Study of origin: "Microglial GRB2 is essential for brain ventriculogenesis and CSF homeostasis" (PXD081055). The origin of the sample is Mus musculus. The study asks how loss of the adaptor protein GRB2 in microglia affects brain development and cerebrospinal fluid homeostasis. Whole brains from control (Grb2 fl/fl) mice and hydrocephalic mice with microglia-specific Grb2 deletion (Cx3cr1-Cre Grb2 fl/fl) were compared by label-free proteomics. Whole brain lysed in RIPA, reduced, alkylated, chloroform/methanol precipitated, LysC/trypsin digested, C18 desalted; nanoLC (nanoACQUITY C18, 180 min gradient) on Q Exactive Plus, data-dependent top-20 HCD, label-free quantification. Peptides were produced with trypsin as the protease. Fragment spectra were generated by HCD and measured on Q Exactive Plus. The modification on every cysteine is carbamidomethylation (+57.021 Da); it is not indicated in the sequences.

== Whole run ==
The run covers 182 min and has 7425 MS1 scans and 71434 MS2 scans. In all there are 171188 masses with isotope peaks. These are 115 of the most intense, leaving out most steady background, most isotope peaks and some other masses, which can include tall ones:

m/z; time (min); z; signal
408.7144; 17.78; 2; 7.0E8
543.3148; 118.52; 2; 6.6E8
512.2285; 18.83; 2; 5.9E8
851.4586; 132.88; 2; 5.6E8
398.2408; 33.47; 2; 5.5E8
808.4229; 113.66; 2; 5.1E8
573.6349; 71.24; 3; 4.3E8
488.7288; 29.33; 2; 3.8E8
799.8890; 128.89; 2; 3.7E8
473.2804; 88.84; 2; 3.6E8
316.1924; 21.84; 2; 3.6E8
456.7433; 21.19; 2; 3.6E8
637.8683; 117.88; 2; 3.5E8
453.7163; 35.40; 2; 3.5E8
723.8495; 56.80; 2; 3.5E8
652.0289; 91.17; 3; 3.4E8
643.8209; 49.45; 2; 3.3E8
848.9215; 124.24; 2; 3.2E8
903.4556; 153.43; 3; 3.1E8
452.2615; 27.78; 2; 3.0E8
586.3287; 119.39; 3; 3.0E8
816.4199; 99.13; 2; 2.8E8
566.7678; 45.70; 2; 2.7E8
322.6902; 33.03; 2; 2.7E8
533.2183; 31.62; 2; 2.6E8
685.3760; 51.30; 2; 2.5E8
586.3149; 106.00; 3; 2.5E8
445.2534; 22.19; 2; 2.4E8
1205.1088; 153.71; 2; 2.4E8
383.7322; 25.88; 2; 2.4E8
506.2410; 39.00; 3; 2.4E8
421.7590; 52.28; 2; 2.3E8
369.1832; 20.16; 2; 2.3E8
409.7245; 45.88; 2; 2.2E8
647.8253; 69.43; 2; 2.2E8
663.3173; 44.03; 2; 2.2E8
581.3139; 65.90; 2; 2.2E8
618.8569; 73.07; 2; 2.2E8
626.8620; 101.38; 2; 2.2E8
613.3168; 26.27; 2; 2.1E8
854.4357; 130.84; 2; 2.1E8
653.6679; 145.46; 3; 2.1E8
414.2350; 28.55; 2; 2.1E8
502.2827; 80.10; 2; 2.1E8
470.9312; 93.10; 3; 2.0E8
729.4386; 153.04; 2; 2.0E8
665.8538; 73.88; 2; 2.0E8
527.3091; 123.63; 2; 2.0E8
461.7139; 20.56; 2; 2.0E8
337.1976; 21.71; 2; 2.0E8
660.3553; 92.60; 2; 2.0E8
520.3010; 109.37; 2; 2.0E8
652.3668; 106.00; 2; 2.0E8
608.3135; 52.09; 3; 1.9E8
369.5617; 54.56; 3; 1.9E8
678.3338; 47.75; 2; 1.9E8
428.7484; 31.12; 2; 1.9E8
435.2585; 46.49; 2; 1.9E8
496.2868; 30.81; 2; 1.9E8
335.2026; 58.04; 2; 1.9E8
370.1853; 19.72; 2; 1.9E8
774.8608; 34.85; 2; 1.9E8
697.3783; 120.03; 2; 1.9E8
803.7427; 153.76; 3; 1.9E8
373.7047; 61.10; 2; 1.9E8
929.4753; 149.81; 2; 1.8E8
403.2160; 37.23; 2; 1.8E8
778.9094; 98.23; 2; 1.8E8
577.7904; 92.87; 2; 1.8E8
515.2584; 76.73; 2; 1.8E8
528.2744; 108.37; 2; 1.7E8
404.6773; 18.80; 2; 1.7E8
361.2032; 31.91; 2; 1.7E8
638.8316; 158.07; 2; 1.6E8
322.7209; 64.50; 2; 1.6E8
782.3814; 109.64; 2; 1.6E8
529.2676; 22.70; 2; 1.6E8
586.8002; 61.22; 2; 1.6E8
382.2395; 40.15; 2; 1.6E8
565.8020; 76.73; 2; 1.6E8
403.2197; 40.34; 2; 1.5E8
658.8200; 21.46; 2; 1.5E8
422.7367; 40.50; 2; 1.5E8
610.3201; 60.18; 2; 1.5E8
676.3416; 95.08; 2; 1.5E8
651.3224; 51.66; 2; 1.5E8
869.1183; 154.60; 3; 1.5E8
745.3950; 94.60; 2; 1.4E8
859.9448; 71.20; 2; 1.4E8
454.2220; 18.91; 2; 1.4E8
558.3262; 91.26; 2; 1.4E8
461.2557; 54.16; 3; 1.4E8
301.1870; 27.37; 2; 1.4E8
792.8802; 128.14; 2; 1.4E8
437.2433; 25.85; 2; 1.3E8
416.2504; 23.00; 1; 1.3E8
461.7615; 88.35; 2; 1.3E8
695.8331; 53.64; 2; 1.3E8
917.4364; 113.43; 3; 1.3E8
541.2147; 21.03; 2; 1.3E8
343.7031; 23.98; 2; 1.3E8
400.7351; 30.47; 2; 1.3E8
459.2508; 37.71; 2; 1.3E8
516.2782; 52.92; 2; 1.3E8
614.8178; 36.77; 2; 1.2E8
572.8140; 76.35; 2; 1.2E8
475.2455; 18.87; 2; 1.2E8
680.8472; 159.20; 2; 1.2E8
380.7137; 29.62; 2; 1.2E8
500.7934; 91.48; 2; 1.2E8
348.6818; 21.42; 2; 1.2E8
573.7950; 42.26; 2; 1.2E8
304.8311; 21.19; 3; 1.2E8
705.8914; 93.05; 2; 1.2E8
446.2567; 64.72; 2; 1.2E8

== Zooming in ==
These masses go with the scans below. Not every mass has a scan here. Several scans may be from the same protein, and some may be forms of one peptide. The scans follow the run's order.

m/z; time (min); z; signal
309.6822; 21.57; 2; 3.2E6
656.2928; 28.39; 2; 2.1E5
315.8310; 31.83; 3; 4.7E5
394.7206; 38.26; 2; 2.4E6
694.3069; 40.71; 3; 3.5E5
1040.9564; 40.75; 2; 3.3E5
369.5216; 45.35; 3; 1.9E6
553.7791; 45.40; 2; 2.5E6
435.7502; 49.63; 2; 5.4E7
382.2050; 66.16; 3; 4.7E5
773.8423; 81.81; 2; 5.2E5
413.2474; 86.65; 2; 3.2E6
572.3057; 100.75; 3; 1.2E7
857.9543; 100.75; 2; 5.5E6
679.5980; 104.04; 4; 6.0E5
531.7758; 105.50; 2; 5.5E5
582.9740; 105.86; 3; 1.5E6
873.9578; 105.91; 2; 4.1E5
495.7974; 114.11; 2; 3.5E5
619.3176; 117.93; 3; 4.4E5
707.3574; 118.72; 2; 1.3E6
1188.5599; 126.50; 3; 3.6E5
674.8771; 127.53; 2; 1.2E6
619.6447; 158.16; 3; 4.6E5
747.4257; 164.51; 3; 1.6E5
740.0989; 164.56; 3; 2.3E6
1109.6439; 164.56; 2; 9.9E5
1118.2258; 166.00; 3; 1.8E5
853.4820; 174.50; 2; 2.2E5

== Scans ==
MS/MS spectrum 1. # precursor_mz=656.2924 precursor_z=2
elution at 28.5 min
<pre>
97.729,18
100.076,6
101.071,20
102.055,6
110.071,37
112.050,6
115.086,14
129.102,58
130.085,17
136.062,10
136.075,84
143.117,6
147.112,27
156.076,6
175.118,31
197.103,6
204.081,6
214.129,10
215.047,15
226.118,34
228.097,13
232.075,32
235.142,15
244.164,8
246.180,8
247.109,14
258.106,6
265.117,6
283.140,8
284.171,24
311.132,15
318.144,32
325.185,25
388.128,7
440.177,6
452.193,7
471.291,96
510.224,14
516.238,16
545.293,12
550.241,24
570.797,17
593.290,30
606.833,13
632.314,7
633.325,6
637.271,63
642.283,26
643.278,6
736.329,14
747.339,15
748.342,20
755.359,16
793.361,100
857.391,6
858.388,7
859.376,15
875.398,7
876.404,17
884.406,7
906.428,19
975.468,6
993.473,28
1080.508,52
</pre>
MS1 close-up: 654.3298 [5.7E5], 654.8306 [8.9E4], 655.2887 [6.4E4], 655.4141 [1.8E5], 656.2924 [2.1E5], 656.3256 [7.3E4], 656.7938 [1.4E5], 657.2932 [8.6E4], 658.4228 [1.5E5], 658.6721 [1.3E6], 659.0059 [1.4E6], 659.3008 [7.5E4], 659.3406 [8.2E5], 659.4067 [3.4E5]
Assignments: 175.118 y1, 550.241 y5, 637.271 y6, 736.329 y7, 793.361 y8, 993.473 y10, 1080.508 y11, 232.075 b2, 975.468 y10-H2O, 388.128 b4-H2O, 858.388 b10-H2O, 204.081 a2
Candidates, best first:
#1 ACSSLGVSGGTCR, 99%

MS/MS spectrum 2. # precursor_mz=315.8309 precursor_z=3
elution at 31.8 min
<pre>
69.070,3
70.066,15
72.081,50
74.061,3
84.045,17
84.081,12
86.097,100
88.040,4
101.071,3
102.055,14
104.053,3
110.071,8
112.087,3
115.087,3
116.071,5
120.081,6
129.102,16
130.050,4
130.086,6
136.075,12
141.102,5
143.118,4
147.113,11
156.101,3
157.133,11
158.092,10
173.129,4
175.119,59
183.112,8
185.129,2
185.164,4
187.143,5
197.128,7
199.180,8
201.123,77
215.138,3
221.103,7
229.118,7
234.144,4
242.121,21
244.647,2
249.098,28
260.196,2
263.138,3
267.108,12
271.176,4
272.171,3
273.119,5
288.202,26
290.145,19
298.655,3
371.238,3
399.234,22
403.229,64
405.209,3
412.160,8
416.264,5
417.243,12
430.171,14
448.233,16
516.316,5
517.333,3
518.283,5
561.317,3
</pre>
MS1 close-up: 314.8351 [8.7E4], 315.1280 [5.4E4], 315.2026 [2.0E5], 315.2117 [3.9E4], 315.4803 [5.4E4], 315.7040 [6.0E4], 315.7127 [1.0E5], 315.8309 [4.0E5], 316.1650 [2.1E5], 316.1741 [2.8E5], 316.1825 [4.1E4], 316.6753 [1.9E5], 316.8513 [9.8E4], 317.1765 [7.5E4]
Assignments: 175.119 y1, 288.202 y2, 417.243 y3, 516.316 y4, 267.108 b2, 430.171 b3, 158.092 y1-NH3, 271.176 y2-NH3, 399.234 y3-H2O, 249.098 b2-H2O, 412.160 b3-H2O, 102.055 a1, 201.123 int(VE-CO), 229.118 int(VE), 263.138 int(YV), 72.081 imm(V), 84.045 imm(E-H2O), 86.097 imm(L/I), 110.071 imm(H), 112.087 imm(R-NH3), 136.075 imm(Y)
Candidates, best first:
#1 EHYVELR, 98%

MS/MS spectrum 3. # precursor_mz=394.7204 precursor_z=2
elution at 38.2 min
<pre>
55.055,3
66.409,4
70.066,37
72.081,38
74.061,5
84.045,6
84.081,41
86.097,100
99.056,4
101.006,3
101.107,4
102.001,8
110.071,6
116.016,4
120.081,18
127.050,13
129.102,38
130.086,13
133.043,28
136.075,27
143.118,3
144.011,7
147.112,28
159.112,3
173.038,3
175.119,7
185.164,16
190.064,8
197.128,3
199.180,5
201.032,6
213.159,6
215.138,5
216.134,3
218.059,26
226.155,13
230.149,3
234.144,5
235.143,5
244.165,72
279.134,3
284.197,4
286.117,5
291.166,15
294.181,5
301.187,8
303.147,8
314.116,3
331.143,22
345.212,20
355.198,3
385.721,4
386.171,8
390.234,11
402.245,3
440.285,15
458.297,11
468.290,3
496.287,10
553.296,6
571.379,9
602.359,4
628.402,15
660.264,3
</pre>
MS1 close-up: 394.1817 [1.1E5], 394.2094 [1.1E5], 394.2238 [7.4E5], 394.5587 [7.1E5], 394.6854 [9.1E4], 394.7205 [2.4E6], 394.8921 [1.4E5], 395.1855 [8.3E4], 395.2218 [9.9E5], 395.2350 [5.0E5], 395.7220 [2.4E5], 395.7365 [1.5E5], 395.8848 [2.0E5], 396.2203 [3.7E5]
Assignments: 147.112 y1, 244.165 y2, 345.212 y3, 458.297 y4, 571.379 y5, 628.402 y6, 218.059 b2, 331.143 b3, 129.102 y1-H2O, 130.086 y1-NH3, 226.155 y2-H2O, 440.285 y4-H2O, 133.043 a1, 190.064 a2, 303.147 a3, 197.128 int(LT-H2O), 215.138 int(LT), 284.197 int(GIL), 70.066 imm(P), 74.061 imm(T), 84.081 imm(K-NH3), 86.097 imm(L/I), 101.107 imm(K)
Candidates, best first:
#1 CGILTPK, 99%

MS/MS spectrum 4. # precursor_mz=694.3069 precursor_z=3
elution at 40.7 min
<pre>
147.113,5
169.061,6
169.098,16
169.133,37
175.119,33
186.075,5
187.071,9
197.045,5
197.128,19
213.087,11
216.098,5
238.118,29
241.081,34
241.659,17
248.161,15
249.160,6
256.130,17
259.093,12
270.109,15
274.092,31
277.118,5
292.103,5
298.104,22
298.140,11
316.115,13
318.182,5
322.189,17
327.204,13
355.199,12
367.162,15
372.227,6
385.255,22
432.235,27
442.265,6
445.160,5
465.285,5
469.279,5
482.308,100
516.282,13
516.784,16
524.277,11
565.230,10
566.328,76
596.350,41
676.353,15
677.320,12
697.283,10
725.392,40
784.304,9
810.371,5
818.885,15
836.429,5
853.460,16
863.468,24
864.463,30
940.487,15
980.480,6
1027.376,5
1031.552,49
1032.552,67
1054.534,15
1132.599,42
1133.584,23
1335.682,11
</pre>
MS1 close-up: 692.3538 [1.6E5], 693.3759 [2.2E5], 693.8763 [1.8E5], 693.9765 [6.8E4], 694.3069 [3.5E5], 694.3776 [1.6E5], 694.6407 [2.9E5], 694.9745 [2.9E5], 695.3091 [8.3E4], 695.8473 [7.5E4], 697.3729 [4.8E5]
Assignments: 175.119 y1, 385.255 y3, 482.308 y4, 241.659 y4²⁺, 596.350 y5, 725.392 y6, 853.460 y7, 940.487 y8, 1054.534 y9, 818.885 y15²⁺, 187.071 b2, 316.115 b3, 445.160 b4, 1027.376 b10, 465.285 y4-NH3, 836.429 y7-NH3, 810.371 y15-NH3²⁺, 169.061 b2-H2O, 298.104 b3-H2O, 270.109 int(GPD), 367.162 int(PGPD)
Candidates, best first:
#1 EGEEPGPDSENSQENPPLR, 99%
Likely also present: ASPVPAPAEPPPQK [z=2] - 147.113 y1, 256.130 b3, 355.199 b4, 372.227 y3, 469.279 y4, 566.328 y5, 863.468 y8, 1031.552 y10

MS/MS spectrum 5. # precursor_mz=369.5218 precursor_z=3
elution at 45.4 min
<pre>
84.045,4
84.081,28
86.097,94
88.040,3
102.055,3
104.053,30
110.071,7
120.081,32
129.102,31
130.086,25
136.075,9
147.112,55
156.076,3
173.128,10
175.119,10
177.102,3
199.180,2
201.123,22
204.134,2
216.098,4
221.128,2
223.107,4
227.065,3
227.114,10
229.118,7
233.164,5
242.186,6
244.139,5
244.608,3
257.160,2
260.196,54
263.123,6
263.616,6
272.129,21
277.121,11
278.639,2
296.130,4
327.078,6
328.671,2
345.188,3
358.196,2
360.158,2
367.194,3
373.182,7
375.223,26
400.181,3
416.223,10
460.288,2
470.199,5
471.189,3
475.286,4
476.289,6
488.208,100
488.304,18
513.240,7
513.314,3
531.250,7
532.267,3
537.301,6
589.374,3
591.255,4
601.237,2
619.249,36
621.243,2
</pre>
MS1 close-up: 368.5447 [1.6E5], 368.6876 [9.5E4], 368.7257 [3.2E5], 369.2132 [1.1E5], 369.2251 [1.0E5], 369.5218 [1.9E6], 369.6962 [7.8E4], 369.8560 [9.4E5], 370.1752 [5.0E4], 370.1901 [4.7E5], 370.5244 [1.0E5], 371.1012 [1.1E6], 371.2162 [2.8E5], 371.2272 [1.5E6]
Assignments: 147.112 y1, 260.196 y2, 375.223 y3, 488.304 y4, 244.139 b2, 373.182 b3, 488.208 b4, 244.608 b4²⁺, 619.249 b5, 129.102 y1-H2O, 130.086 y1-NH3, 242.186 y2-H2O, 358.196 y3-NH3, 227.114 b2-NH3, 470.199 b4-H2O, 601.237 b5-H2O, 345.188 a3, 591.255 a5, 201.123 int(ID-CO), 229.118 int(ID), 360.158 int(DMI), 84.045 imm(E-H2O), 84.081 imm(K-NH3), 86.097 imm(L/I), 88.040 imm(D), 102.055 imm(E), 104.053 imm(M)
Candidates, best first:
#1 SREDMIDIK, 99%

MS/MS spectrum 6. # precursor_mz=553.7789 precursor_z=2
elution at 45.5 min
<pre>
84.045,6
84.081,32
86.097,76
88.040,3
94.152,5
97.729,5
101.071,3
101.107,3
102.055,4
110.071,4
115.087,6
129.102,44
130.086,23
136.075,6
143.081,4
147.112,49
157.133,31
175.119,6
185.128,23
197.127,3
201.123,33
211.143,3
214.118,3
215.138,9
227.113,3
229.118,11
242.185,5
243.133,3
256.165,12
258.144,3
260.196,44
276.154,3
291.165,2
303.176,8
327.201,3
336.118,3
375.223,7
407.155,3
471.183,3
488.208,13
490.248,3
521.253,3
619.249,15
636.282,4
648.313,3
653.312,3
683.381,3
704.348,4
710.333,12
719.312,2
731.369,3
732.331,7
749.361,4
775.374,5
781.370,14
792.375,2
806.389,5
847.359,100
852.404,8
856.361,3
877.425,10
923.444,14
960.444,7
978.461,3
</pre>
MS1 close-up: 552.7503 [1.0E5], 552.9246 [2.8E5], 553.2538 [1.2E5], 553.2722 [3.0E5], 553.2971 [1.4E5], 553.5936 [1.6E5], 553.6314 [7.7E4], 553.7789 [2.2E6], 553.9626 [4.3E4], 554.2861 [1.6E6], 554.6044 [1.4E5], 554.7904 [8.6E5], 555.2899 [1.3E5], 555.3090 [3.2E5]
Same neutral mass as scan 5, in a different charge state and at about the same time. Recurring here: scan 5's b4, b5, y1, y2 and y3.
Assignments: 147.112 y1, 260.196 y2, 375.223 y3, 488.208 b4, 619.249 b5, 732.331 b6, 847.359 b7, 960.444 b8, 129.102 y1-H2O, 130.086 y1-NH3, 242.185 y2-H2O, 227.113 b2-NH3, 471.183 b4-NH3, 201.123 int(ID-CO), 229.118 int(ID), 84.045 imm(E-H2O), 84.081 imm(K-NH3), 86.097 imm(L/I), 88.040 imm(D), 101.107 imm(K), 102.055 imm(E)
Candidates, best first:
#1 SREDMIDIK, 99%
Likely also present: ALAAAGYDVEK [z=2] - 185.128 b2, 256.165 b3, 276.154 y2, 327.201 b4, 490.248 y4, 653.312 y5, 710.333 y6, 781.370 y7, 852.404 y8, 923.444 y9

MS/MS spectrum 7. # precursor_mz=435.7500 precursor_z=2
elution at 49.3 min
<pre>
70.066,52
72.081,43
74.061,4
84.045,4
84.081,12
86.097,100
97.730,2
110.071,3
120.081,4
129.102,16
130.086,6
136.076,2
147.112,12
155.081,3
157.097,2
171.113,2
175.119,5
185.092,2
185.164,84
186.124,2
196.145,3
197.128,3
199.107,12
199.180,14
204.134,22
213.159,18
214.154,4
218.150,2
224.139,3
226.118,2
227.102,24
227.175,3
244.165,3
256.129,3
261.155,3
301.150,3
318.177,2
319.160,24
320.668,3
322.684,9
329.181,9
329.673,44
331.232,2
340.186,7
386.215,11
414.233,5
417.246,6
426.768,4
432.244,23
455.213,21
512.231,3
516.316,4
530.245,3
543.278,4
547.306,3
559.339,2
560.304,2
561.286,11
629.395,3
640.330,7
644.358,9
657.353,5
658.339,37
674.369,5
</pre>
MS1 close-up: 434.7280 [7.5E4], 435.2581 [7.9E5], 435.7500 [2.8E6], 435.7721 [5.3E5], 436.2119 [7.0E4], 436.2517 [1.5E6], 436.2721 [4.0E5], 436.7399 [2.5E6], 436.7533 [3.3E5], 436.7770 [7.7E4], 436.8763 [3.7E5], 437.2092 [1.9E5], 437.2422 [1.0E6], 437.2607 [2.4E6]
Assignments: 147.112 y1, 561.286 y5, 658.339 y6, 329.673 y6²⁺, 386.215 y7²⁺, 213.159 b2, 129.102 y1-H2O, 130.086 y1-NH3, 543.278 y5-H2O, 640.330 y6-H2O, 320.668 y6-H2O²⁺, 185.164 a2, 157.097 int(PS-CO), 185.092 int(PS), 512.231 int(PPSTE), 70.066 imm(P), 72.081 imm(V), 74.061 imm(T), 84.045 imm(E-H2O), 84.081 imm(K-NH3), 86.097 imm(L/I)
Candidates, best first:
#1 VLPPSTEK, 65%
#2 something unlisted, 35%

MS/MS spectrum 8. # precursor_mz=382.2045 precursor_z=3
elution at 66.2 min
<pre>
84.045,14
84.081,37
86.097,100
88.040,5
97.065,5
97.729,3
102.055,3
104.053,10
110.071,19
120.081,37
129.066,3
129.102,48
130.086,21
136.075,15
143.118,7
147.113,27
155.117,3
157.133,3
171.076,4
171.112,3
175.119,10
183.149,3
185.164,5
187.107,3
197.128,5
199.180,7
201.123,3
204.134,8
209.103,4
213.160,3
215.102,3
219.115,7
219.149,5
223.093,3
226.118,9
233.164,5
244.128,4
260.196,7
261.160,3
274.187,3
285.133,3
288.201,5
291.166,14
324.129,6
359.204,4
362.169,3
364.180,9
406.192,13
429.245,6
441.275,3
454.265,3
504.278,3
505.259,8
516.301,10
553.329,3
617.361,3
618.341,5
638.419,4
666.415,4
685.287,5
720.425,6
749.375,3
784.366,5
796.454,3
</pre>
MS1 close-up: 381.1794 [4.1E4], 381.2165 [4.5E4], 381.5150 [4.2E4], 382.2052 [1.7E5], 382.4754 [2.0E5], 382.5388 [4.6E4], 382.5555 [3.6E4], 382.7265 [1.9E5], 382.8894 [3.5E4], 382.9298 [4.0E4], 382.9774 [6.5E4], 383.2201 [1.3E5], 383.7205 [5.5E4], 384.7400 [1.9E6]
Assignments: 147.113 y1, 260.196 y2, 720.425 y6, 429.245 y7²⁺, 129.102 y1-H2O, 130.086 y1-NH3, 324.129 int(DAH), 362.169 int(FVD), 84.081 imm(K-NH3), 86.097 imm(L/I), 88.040 imm(D), 110.071 imm(H), 120.081 imm(F)
Candidates, best first:
#1 TDAHFVDVIK, 90%
Likely also present: DKPLKDVIIVDSGK [z=4] - 204.134 y2, 244.128 b2, 291.166 y3, 406.192 y4, 454.265 b4, 505.259 y5, 618.341 y6, 796.454 b7

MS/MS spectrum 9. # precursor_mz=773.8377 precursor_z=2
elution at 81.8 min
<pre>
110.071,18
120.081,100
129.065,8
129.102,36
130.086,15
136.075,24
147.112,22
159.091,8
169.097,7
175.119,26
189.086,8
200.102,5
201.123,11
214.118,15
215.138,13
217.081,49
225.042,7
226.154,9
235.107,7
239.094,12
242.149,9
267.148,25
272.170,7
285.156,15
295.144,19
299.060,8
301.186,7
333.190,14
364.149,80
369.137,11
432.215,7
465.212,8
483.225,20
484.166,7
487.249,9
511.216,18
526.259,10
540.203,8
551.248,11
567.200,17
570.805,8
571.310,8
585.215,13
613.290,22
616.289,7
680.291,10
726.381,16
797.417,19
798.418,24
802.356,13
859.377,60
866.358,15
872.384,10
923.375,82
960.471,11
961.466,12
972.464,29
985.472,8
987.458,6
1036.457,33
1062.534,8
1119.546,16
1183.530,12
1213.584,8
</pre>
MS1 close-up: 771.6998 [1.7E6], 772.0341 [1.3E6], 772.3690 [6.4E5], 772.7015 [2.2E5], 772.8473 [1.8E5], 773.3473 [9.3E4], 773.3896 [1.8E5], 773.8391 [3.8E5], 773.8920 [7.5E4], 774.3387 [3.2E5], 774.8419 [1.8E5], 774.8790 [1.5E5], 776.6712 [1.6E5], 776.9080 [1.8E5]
Assignments: 147.112 y1, 551.248 y5, 680.291 y6, 866.358 y8, 923.375 y9, 1036.457 y10, 1183.530 y11, 217.081 b2, 364.149 b3, 511.216 b4, 129.102 y1-H2O, 130.086 y1-NH3, 487.249 y5-CH4SO, 616.289 y6-CH4SO, 802.356 y8-CH4SO, 859.377 y9-CH4SO, 972.464 y10-CH4SO, 189.086 a2, 483.225 a4, 120.081 imm(F)
Candidates, best first:
#1 TDFFIGGEEGM[Oxidation]AEK, 99%

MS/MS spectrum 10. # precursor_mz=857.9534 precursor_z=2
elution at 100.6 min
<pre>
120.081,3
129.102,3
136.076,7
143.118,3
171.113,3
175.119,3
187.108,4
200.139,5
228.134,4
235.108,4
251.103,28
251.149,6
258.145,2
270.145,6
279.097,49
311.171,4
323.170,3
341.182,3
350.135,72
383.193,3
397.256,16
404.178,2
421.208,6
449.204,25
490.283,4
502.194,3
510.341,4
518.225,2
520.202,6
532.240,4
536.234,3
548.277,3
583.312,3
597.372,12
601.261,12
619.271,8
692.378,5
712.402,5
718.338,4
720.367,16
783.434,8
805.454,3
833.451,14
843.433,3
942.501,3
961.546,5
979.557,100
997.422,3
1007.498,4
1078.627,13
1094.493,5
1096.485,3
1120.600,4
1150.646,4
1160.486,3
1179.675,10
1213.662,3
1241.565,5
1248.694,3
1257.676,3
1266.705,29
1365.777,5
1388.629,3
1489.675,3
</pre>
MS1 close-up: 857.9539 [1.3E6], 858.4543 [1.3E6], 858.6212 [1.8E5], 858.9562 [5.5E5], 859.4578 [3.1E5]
Assignments: 397.256 y3, 510.341 y4, 597.372 y5, 712.402 y6, 783.434 y7, 979.557 y9, 490.283 y9²⁺, 1078.627 y10, 1179.675 y11, 1266.705 y12, 1365.777 y13, 279.097 b2, 350.135 b3, 449.204 b4, 536.234 b5, 129.102 y1-H2O, 961.546 y9-H2O, 1248.694 y12-H2O, 518.225 b5-H2O, 619.271 b6-H2O, 718.338 b7-H2O, 251.103 a2, 421.208 a4, 143.118 int(AV-CO), 171.113 int(AV), 187.108 int(VS), 235.108 int(YA), 251.149 int(LH), 258.145 int(AVS), 383.193 int(PVAD), 583.312 int(PVADSL), 136.076 imm(Y)
Candidates, best first:
#1 DYAVSTVPVADSLHLK, 99%

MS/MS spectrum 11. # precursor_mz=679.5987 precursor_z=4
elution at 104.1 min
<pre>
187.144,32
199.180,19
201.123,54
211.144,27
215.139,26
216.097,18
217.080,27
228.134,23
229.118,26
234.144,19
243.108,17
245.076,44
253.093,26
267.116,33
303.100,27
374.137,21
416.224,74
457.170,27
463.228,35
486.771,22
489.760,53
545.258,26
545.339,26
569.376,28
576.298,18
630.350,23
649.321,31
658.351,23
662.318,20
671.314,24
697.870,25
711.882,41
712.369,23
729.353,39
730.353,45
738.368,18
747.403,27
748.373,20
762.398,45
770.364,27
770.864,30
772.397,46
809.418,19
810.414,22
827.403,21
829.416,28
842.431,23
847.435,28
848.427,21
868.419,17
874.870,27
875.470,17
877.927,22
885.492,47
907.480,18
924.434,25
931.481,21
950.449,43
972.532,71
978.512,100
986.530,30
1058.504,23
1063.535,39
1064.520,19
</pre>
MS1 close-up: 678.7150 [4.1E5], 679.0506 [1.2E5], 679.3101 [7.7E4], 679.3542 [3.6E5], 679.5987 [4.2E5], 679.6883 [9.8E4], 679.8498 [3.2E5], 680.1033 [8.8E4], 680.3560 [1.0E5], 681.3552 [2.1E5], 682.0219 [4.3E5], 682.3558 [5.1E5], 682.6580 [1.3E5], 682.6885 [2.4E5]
Assignments: 234.144 y2, 545.339 y5, 662.318 y11²⁺, 770.364 y13²⁺, 253.093 b2, 463.228 b4, 748.373 b7, 847.435 b8, 827.403 b22³⁺, 868.419 y15-H2O²⁺, 730.353 b7-H2O, 829.416 b8-H2O, 770.864 y13²⁺ 13C
Candidates, best first:
#1 DHPIPSTVITISEEYDDKQPLTSK at M+2, 85%
#2 something unlisted, 15%

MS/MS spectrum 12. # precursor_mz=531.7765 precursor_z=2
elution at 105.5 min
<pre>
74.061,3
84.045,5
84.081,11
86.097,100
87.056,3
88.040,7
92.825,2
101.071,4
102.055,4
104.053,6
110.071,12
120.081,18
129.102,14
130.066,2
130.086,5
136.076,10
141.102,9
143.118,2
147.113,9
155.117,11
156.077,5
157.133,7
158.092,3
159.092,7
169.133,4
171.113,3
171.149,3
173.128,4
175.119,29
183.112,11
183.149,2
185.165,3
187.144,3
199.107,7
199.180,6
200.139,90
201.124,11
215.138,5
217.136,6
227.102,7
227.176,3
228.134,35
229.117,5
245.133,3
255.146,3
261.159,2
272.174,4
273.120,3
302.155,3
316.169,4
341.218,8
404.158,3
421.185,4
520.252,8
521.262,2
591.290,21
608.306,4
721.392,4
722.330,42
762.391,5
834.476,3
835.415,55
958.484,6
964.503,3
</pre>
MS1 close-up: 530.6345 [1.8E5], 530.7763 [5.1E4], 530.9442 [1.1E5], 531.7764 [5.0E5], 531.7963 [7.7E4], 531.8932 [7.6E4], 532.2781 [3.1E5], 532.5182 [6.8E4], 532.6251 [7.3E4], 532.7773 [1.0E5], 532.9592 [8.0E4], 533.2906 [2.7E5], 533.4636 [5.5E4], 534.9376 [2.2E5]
Assignments: 175.119 y1, 421.185 y3, 520.252 y4, 591.290 y5, 722.330 y6, 835.415 y7, 228.134 b2, 341.218 b3, 158.092 y1-NH3, 273.120 y2-NH3, 404.158 y3-NH3, 87.056 a1, 200.139 a2, 143.118 int(AV-CO), 171.113 int(AV), 199.180 int(II-CO), 217.136 int(IM-CO), 227.176 int(II), 245.133 int(IM), 302.155 int(MAV), 316.169 int(IMA), 86.097 imm(L/I), 88.040 imm(D), 104.053 imm(M)
Candidates, best first:
#1 NIIMAVMDR, 99%

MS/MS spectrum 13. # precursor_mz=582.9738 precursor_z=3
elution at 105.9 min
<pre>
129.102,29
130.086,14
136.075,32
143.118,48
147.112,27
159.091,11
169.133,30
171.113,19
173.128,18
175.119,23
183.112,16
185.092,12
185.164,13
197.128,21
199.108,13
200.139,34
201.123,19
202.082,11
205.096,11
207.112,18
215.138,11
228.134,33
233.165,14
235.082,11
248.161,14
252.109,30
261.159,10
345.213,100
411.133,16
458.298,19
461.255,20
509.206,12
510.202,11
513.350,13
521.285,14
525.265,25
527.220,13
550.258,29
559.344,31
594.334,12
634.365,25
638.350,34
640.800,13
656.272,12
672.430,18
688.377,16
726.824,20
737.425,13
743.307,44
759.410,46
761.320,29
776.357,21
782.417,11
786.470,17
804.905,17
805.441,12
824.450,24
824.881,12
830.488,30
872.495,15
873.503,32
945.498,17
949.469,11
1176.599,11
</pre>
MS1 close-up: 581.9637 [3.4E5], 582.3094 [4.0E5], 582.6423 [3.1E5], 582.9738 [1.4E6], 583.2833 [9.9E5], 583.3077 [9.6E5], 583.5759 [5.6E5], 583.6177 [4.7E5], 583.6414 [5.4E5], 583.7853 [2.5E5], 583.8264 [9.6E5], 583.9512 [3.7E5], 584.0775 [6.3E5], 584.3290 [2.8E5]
Assignments: 147.112 y1, 248.161 y2, 345.213 y3, 458.298 y4, 559.344 y5, 672.430 y6, 786.470 y7, 873.503 y8, 252.109 b2, 527.220 b5, 761.320 b7, 129.102 y1-H2O, 130.086 y1-NH3, 235.082 b2-NH3, 509.206 b5-H2O, 656.272 b6-H2O, 743.307 b7-H2O
Candidates, best first:
#1 NHSTSFSLSNLTLPTK, 99%

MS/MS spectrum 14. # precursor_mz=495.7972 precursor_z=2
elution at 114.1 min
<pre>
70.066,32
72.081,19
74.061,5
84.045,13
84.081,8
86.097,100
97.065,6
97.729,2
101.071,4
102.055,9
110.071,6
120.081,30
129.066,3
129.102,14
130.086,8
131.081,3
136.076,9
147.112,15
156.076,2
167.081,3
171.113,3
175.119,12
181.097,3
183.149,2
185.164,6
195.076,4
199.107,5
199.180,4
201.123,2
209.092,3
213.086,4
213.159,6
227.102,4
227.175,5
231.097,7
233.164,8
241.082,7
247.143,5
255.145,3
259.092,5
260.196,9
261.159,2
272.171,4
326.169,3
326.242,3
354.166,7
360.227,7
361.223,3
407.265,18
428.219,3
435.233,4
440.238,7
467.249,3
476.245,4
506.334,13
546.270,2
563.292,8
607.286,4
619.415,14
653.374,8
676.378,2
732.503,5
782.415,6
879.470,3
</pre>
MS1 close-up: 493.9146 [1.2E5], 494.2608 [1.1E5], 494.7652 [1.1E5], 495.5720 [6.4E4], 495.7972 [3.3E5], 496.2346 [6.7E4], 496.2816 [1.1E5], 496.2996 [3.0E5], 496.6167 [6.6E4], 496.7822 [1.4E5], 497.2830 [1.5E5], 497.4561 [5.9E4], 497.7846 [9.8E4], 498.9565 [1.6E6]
Assignments: 147.112 y1, 260.196 y2, 407.265 y3, 506.334 y4, 619.415 y5, 732.503 y6, 259.092 b2, 129.102 y1-H2O, 130.086 y1-NH3, 241.082 b2-H2O, 354.166 b3-H2O, 467.249 b4-H2O, 102.055 a1, 231.097 a2, 185.164 int(LV-CO), 199.180 int(IL-CO), 213.159 int(LV), 227.175 int(IL), 233.164 int(FI-CO), 247.143 int(VF), 261.159 int(FI), 326.242 int(ILV), 360.227 int(LVF), 72.081 imm(V), 84.045 imm(E-H2O), 84.081 imm(K-NH3), 86.097 imm(L/I), 120.081 imm(F)
Candidates, best first:
#1 EEILVFIK, 99%

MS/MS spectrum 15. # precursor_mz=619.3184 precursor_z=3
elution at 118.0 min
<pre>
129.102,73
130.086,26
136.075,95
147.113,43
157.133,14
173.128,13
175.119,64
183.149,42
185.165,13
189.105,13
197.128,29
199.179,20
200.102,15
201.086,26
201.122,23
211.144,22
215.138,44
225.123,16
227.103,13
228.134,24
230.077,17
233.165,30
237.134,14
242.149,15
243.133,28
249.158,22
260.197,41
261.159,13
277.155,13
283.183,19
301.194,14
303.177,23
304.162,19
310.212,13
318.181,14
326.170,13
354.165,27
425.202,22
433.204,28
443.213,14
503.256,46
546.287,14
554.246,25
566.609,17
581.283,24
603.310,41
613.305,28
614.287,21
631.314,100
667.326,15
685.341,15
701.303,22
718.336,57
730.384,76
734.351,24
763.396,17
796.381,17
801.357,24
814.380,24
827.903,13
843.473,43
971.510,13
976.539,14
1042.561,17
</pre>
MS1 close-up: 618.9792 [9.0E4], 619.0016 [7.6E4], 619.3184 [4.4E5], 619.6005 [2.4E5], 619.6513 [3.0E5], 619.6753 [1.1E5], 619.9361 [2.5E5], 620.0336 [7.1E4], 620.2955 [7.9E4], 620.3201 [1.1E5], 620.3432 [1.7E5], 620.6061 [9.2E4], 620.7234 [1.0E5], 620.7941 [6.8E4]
Assignments: 175.119 y1, 303.177 y2, 503.256 y4, 631.314 y5, 730.384 y6, 843.473 y7, 1042.561 y9, 243.133 b2, 443.213 b4, 685.341 b6, 814.380 b7, 614.287 y5-NH3, 225.123 b2-H2O, 354.165 b3-H2O, 425.202 b4-H2O, 554.246 b5-H2O, 667.326 b6-H2O, 215.138 a2
Candidates, best first:
#1 ELEAELEAQLVQAEQR, 99%

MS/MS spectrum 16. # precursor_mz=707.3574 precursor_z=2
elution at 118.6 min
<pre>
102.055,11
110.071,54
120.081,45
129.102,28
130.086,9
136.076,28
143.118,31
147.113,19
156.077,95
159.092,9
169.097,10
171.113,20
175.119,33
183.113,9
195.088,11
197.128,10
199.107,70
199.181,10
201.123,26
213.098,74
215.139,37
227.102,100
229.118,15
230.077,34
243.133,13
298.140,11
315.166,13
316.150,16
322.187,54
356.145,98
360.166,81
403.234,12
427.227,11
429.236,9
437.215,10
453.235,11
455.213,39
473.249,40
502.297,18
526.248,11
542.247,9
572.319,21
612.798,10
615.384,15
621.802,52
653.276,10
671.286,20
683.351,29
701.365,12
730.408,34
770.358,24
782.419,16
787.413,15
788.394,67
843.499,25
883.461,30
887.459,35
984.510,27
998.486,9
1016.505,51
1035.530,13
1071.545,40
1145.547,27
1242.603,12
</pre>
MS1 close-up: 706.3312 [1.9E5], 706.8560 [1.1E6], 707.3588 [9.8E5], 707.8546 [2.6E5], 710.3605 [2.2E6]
Assignments: 175.119 y1, 322.187 y2, 437.215 y3, 683.351 y5, 782.419 y6, 883.461 y7, 984.510 y8, 1071.545 y9, 230.077 b3, 120.081 imm(F)
Candidates, best first:
#1 GGDLSTTVFVDFR, 99%

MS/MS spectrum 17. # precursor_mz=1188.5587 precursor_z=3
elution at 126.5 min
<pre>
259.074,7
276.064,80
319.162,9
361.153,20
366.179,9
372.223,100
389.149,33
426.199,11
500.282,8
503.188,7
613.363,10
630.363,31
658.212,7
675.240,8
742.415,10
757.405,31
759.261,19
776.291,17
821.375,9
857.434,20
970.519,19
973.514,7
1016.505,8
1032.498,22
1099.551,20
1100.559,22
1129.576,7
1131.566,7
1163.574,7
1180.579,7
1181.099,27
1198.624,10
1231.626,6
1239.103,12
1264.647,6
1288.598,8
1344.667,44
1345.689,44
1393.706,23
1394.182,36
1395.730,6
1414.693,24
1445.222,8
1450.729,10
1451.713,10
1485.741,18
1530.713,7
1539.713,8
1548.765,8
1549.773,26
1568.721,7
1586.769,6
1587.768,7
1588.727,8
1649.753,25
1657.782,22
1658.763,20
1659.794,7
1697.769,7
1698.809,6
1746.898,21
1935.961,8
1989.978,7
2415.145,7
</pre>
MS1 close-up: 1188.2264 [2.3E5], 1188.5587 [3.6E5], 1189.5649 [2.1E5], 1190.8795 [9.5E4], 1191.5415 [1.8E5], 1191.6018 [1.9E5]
Assignments: 372.223 y3, 500.282 y4, 613.363 y5, 742.415 y6, 857.434 y7, 970.519 y8, 1099.551 y9, 1198.624 y10, 1414.693 y12, 1485.741 y13, 1657.782 y15, 1181.099 y22²⁺, 1394.182 y26²⁺, 1530.713 y29²⁺, 1587.768 y30²⁺, 276.064 b2, 389.149 b3, 503.188 b4, 675.240 b6, 776.291 b7, 1016.505 y19-H2O²⁺, 658.212 b6-NH3, 759.261 b7-NH3, 361.153 a3, 1100.559 y9 13C
Candidates, best first:
#1 CDINGDTPN[Deamidated]VDPLTHAALGDASEVEIDELQPQK at M+1, 80%
#2 CDINGDTPNVDPLTHAALGDASEVEIDELQPQK at M+2, 5%
Deamidation and a 13C precursor both add about 1 Da.

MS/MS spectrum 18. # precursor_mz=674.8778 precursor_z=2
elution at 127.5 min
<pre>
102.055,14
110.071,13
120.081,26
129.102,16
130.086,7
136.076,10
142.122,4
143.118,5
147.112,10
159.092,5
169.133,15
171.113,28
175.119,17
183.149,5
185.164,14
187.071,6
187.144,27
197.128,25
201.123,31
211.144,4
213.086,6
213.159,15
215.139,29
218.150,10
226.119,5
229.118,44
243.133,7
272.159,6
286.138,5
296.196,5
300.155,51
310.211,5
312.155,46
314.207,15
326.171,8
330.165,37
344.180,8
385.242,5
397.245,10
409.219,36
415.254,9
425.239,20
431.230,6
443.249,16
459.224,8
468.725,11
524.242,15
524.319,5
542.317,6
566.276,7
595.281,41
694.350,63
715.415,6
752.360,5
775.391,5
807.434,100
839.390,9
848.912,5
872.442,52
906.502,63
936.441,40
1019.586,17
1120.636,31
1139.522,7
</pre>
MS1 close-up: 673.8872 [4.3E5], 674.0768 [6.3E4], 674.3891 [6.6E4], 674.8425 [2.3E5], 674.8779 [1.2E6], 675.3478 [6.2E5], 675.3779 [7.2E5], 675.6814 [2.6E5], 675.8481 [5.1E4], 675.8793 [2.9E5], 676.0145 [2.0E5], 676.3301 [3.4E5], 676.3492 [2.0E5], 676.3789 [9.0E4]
Assignments: 175.119 y1, 409.219 y3, 524.242 y4, 595.281 y5, 694.350 y6, 807.434 y7, 906.502 y8, 1019.586 y9, 1120.636 y10, 229.118 b2, 330.165 b3, 443.249 b4, 542.317 b5, 312.155 b3-H2O, 425.239 b4-H2O, 201.123 a2, 415.254 a4, 143.118 int(VA-CO), 171.113 int(VA), 185.164 int(LV-CO), 187.071 int(AD), 187.144 int(TL-CO), 197.128 int(TL-H2O), 213.159 int(LV), 215.139 int(TL), 286.138 int(VAD), 296.196 int(TLV-H2O), 314.207 int(TLV), 326.171 int(ETL-H2O), 344.180 int(ETL), 102.055 imm(E), 120.081 imm(F)
Candidates, best first:
#1 VETLVLVADFSR, 99%

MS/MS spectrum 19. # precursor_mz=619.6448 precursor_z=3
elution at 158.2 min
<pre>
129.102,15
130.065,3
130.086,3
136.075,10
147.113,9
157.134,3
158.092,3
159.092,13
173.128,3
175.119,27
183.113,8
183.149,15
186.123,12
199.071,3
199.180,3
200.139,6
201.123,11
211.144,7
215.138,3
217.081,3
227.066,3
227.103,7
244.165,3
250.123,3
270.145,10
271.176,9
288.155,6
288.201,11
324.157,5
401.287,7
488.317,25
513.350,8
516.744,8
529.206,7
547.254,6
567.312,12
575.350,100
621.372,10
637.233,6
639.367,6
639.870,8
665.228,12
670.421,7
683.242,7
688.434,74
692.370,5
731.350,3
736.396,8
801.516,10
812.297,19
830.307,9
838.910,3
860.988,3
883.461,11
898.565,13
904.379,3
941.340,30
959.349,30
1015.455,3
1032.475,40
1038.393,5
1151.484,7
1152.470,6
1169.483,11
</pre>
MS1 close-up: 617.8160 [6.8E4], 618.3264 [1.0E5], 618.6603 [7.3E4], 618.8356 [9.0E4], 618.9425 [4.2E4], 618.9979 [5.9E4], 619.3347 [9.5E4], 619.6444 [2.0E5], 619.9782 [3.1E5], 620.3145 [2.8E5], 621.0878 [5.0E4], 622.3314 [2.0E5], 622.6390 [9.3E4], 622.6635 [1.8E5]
Assignments: 175.119 y1, 288.201 y2, 401.287 y3, 488.317 y4, 575.350 y5, 688.434 y6, 801.516 y7, 898.565 y8, 683.242 b5, 830.307 b6, 959.349 b7, 1169.483 b9, 158.092 y1-NH3, 271.176 y2-NH3, 670.421 y6-H2O, 227.066 b2-H2O, 665.228 b5-H2O, 812.297 b6-H2O, 941.340 b7-H2O, 1038.393 b8-H2O, 1151.484 b9-H2O, 217.081 a2, 173.128 int(LS-CO), 183.113 int(LS-H2O), 183.149 int(PL-CO), 201.123 int(LS), 211.144 int(PL), 227.103 int(EP), 270.145 int(LSS-H2O), 288.155 int(LSS), 529.206 int(DHFE), 159.092 imm(W)
Candidates, best first:
#1 EDWDHFEPLLSSLLR, 99%

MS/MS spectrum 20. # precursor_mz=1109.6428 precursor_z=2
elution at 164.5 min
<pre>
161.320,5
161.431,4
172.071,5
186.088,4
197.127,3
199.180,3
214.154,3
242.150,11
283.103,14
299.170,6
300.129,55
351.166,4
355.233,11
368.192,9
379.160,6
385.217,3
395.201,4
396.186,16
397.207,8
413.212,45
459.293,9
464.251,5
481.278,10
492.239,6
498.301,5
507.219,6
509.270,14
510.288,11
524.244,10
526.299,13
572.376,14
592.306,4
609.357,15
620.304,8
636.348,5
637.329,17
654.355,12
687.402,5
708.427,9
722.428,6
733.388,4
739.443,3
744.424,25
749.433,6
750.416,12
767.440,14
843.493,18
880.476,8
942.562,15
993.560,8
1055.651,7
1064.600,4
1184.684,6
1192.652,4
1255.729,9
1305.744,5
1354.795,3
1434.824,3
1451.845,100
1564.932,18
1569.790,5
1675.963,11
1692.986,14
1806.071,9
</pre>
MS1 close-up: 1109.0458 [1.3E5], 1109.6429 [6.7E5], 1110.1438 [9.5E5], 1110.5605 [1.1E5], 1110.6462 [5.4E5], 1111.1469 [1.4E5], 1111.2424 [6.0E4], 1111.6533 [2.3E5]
Assignments: 459.293 y4, 572.376 y5, 687.402 y6, 744.424 y7, 843.493 y8, 942.562 y9, 1055.651 y10, 1184.684 y11, 1255.729 y12, 1354.795 y13, 1451.845 y14, 1564.932 y15, 1692.986 y16, 1806.071 y17, 172.071 b2, 300.129 b3, 413.212 b4, 526.299 b5, 654.355 b6, 767.440 b7, 1434.824 y14-NH3, 1675.963 y16-NH3, 283.103 b3-NH3, 395.201 b4-H2O, 396.186 b4-NH3, 509.270 b5-NH3, 636.348 b6-H2O, 637.329 b6-NH3, 749.433 b7-H2O, 750.416 b7-NH3, 385.217 a4, 498.301 a5, 739.443 a7, 186.088 int(GQ), 197.127 int(PV), 214.154 int(QL-CO), 242.150 int(QL), 299.170 int(GQL), 355.233 int(QLI), 397.207 int(PVAE), 510.288 int(PVAEI), 609.357 int(PVAEIV)
Candidates, best first:
#1 NGQLIQLPVAEIVVGDIAQIK, 99%

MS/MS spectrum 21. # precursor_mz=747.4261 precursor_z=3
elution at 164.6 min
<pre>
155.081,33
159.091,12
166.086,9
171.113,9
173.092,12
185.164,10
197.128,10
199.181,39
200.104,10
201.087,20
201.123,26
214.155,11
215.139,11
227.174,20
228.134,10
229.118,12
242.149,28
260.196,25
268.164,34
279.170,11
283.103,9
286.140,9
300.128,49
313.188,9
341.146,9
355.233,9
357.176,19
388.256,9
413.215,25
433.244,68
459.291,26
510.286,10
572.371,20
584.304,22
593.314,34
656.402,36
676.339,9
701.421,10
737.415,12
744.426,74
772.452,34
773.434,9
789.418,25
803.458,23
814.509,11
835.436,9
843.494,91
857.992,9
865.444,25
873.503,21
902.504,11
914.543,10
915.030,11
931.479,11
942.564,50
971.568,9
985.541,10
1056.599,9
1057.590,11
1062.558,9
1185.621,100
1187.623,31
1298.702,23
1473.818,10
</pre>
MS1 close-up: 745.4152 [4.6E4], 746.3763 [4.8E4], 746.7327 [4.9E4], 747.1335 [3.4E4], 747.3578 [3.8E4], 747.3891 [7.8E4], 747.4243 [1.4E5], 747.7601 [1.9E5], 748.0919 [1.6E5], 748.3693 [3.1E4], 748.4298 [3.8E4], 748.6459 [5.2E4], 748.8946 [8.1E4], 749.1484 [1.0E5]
Assignments: none made
Candidates, best first: no peptide assigned

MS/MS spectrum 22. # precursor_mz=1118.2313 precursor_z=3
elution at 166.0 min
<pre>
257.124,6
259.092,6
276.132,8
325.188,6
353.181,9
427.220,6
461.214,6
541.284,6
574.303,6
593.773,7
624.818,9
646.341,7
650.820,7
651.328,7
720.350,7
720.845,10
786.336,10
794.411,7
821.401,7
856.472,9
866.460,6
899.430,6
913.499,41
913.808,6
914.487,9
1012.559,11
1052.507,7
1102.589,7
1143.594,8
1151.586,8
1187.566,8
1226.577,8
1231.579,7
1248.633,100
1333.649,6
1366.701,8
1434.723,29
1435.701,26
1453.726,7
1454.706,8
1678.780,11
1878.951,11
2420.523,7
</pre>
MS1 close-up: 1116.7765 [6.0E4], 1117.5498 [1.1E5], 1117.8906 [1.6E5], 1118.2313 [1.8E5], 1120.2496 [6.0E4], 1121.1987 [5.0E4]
Assignments: 794.411 y8, 1151.586 y13, 1248.633 y14, 624.818 y14²⁺, 1434.723 y15, 1454.706 y32²⁺, 353.181 y7-H2O²⁺, 257.124 int(AGGA)
Candidates, best first:
#1 LGSWAGEGTAGGAALSALSFLWPTGGAAATGGLGYR at M+1, 60%
#2 something unlisted, 40%

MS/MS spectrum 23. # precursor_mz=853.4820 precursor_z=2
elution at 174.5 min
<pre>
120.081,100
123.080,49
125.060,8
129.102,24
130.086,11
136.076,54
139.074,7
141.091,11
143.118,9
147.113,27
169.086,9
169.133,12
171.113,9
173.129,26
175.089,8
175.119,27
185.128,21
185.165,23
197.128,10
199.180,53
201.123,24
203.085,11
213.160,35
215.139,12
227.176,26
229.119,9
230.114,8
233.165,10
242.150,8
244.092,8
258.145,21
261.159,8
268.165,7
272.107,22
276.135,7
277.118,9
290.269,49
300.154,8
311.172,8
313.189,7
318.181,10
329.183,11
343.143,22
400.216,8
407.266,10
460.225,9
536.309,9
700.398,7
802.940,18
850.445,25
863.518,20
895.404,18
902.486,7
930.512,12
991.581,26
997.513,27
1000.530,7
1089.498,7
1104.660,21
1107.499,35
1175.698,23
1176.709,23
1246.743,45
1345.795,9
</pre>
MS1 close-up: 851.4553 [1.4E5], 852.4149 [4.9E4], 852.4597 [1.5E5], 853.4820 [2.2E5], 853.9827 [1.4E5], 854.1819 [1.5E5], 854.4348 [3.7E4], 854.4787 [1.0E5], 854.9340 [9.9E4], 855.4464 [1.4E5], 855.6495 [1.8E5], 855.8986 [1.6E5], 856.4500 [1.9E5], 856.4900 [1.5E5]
Assignments: 147.113 y1, 407.266 y3, 536.309 y4, 863.518 y7, 991.581 y8, 1104.660 y9, 1175.698 y10, 1246.743 y11, 1345.795 y12, 203.085 b2, 460.225 b5, 129.102 y1-H2O, 130.086 y1-NH3, 272.107 b3-H2O, 343.143 b4-H2O, 175.089 a2, 230.114 int(ASA), 242.150 int(AVA), 258.145 int(SAV), 313.189 int(AIQ), 329.183 int(ASAV), 120.081 imm(F), 1176.709 y10 13C
Candidates, best first:
#1 MASAVAAIQTLLEFLK, 99%

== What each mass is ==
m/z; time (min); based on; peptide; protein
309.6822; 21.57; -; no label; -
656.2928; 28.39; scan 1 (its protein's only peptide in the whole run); ACSSLGVSGGTCR; Ephb6 (rests on one peptide)
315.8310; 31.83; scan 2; EHYVELR; Nme3
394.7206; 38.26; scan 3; CGILTPK; Atp2b4
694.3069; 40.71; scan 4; EGEEPGPDSENSQENPPLR; Madd
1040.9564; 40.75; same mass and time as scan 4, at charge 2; EGEEPGPDSENSQENPPLR; Madd
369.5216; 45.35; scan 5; SREDMIDIK; Rab6a
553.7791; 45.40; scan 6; SREDMIDIK; Rab6a
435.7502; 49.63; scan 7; VLPPSTEK (uncertain); RIKEN cDNA 2900026A02 gene (A0A1D5RLN6), if the peptide is right
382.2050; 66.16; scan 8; TDAHFVDVIK; Adcy9
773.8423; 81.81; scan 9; TDFFIGGEEGM[Oxidation]AEK; Nudc
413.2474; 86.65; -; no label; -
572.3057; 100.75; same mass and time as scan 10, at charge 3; DYAVSTVPVADSLHLK; Ddah1
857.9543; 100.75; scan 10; DYAVSTVPVADSLHLK; Ddah1
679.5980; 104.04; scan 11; DHPIPSTVITISEEYDDKQPLTSK at M+2; Slc8a1
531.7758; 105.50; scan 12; NIIMAVMDR; Rims1
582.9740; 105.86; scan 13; NHSTSFSLSNLTLPTK; Madd
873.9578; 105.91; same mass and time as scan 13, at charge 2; NHSTSFSLSNLTLPTK; Madd
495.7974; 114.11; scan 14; EEILVFIK; Rabggtb
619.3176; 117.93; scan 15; ELEAELEAQLVQAEQR; Ndel1
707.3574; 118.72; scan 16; GGDLSTTVFVDFR; Slc8a1
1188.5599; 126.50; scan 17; CDINGDTPN[Deamidated]VDPLTHAALGDASEVEIDELQPQK at M+1 (uncertain); Madd
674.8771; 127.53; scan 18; VETLVLVADFSR; Hsdl1
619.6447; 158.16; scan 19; EDWDHFEPLLSSLLR; Pdpr
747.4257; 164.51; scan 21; no label; -
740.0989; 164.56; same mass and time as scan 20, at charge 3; NGQLIQLPVAEIVVGDIAQIK; Atp2b4
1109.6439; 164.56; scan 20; NGQLIQLPVAEIVVGDIAQIK; Atp2b4
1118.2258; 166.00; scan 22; LGSWAGEGTAGGAALSALSFLWPTGGAAATGGLGYR at M+1 (uncertain); Irgq, if the peptide is right
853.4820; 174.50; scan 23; MASAVAAIQTLLEFLK; Eif2b1

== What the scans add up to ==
- Scans 3 and 20: 2 peptides of Plasma membrane calcium-transporting ATPase 4 (Atp2b4, Q6Q477). These scans cover residues 195-215 and 711-717 of its 1205 residues.
- Scans 4, 13 and 17: 3 peptides of MAP kinase-activating death domain protein (Madd, Q80U28). These scans cover residues 647-698 and 855-870 of its 1577 residues.
- Scans 11 and 16: 2 peptides of Sodium/calcium exchanger 1 (Slc8a1, P70414). These scans cover residues 430-442 and 665-688 of its 970 residues.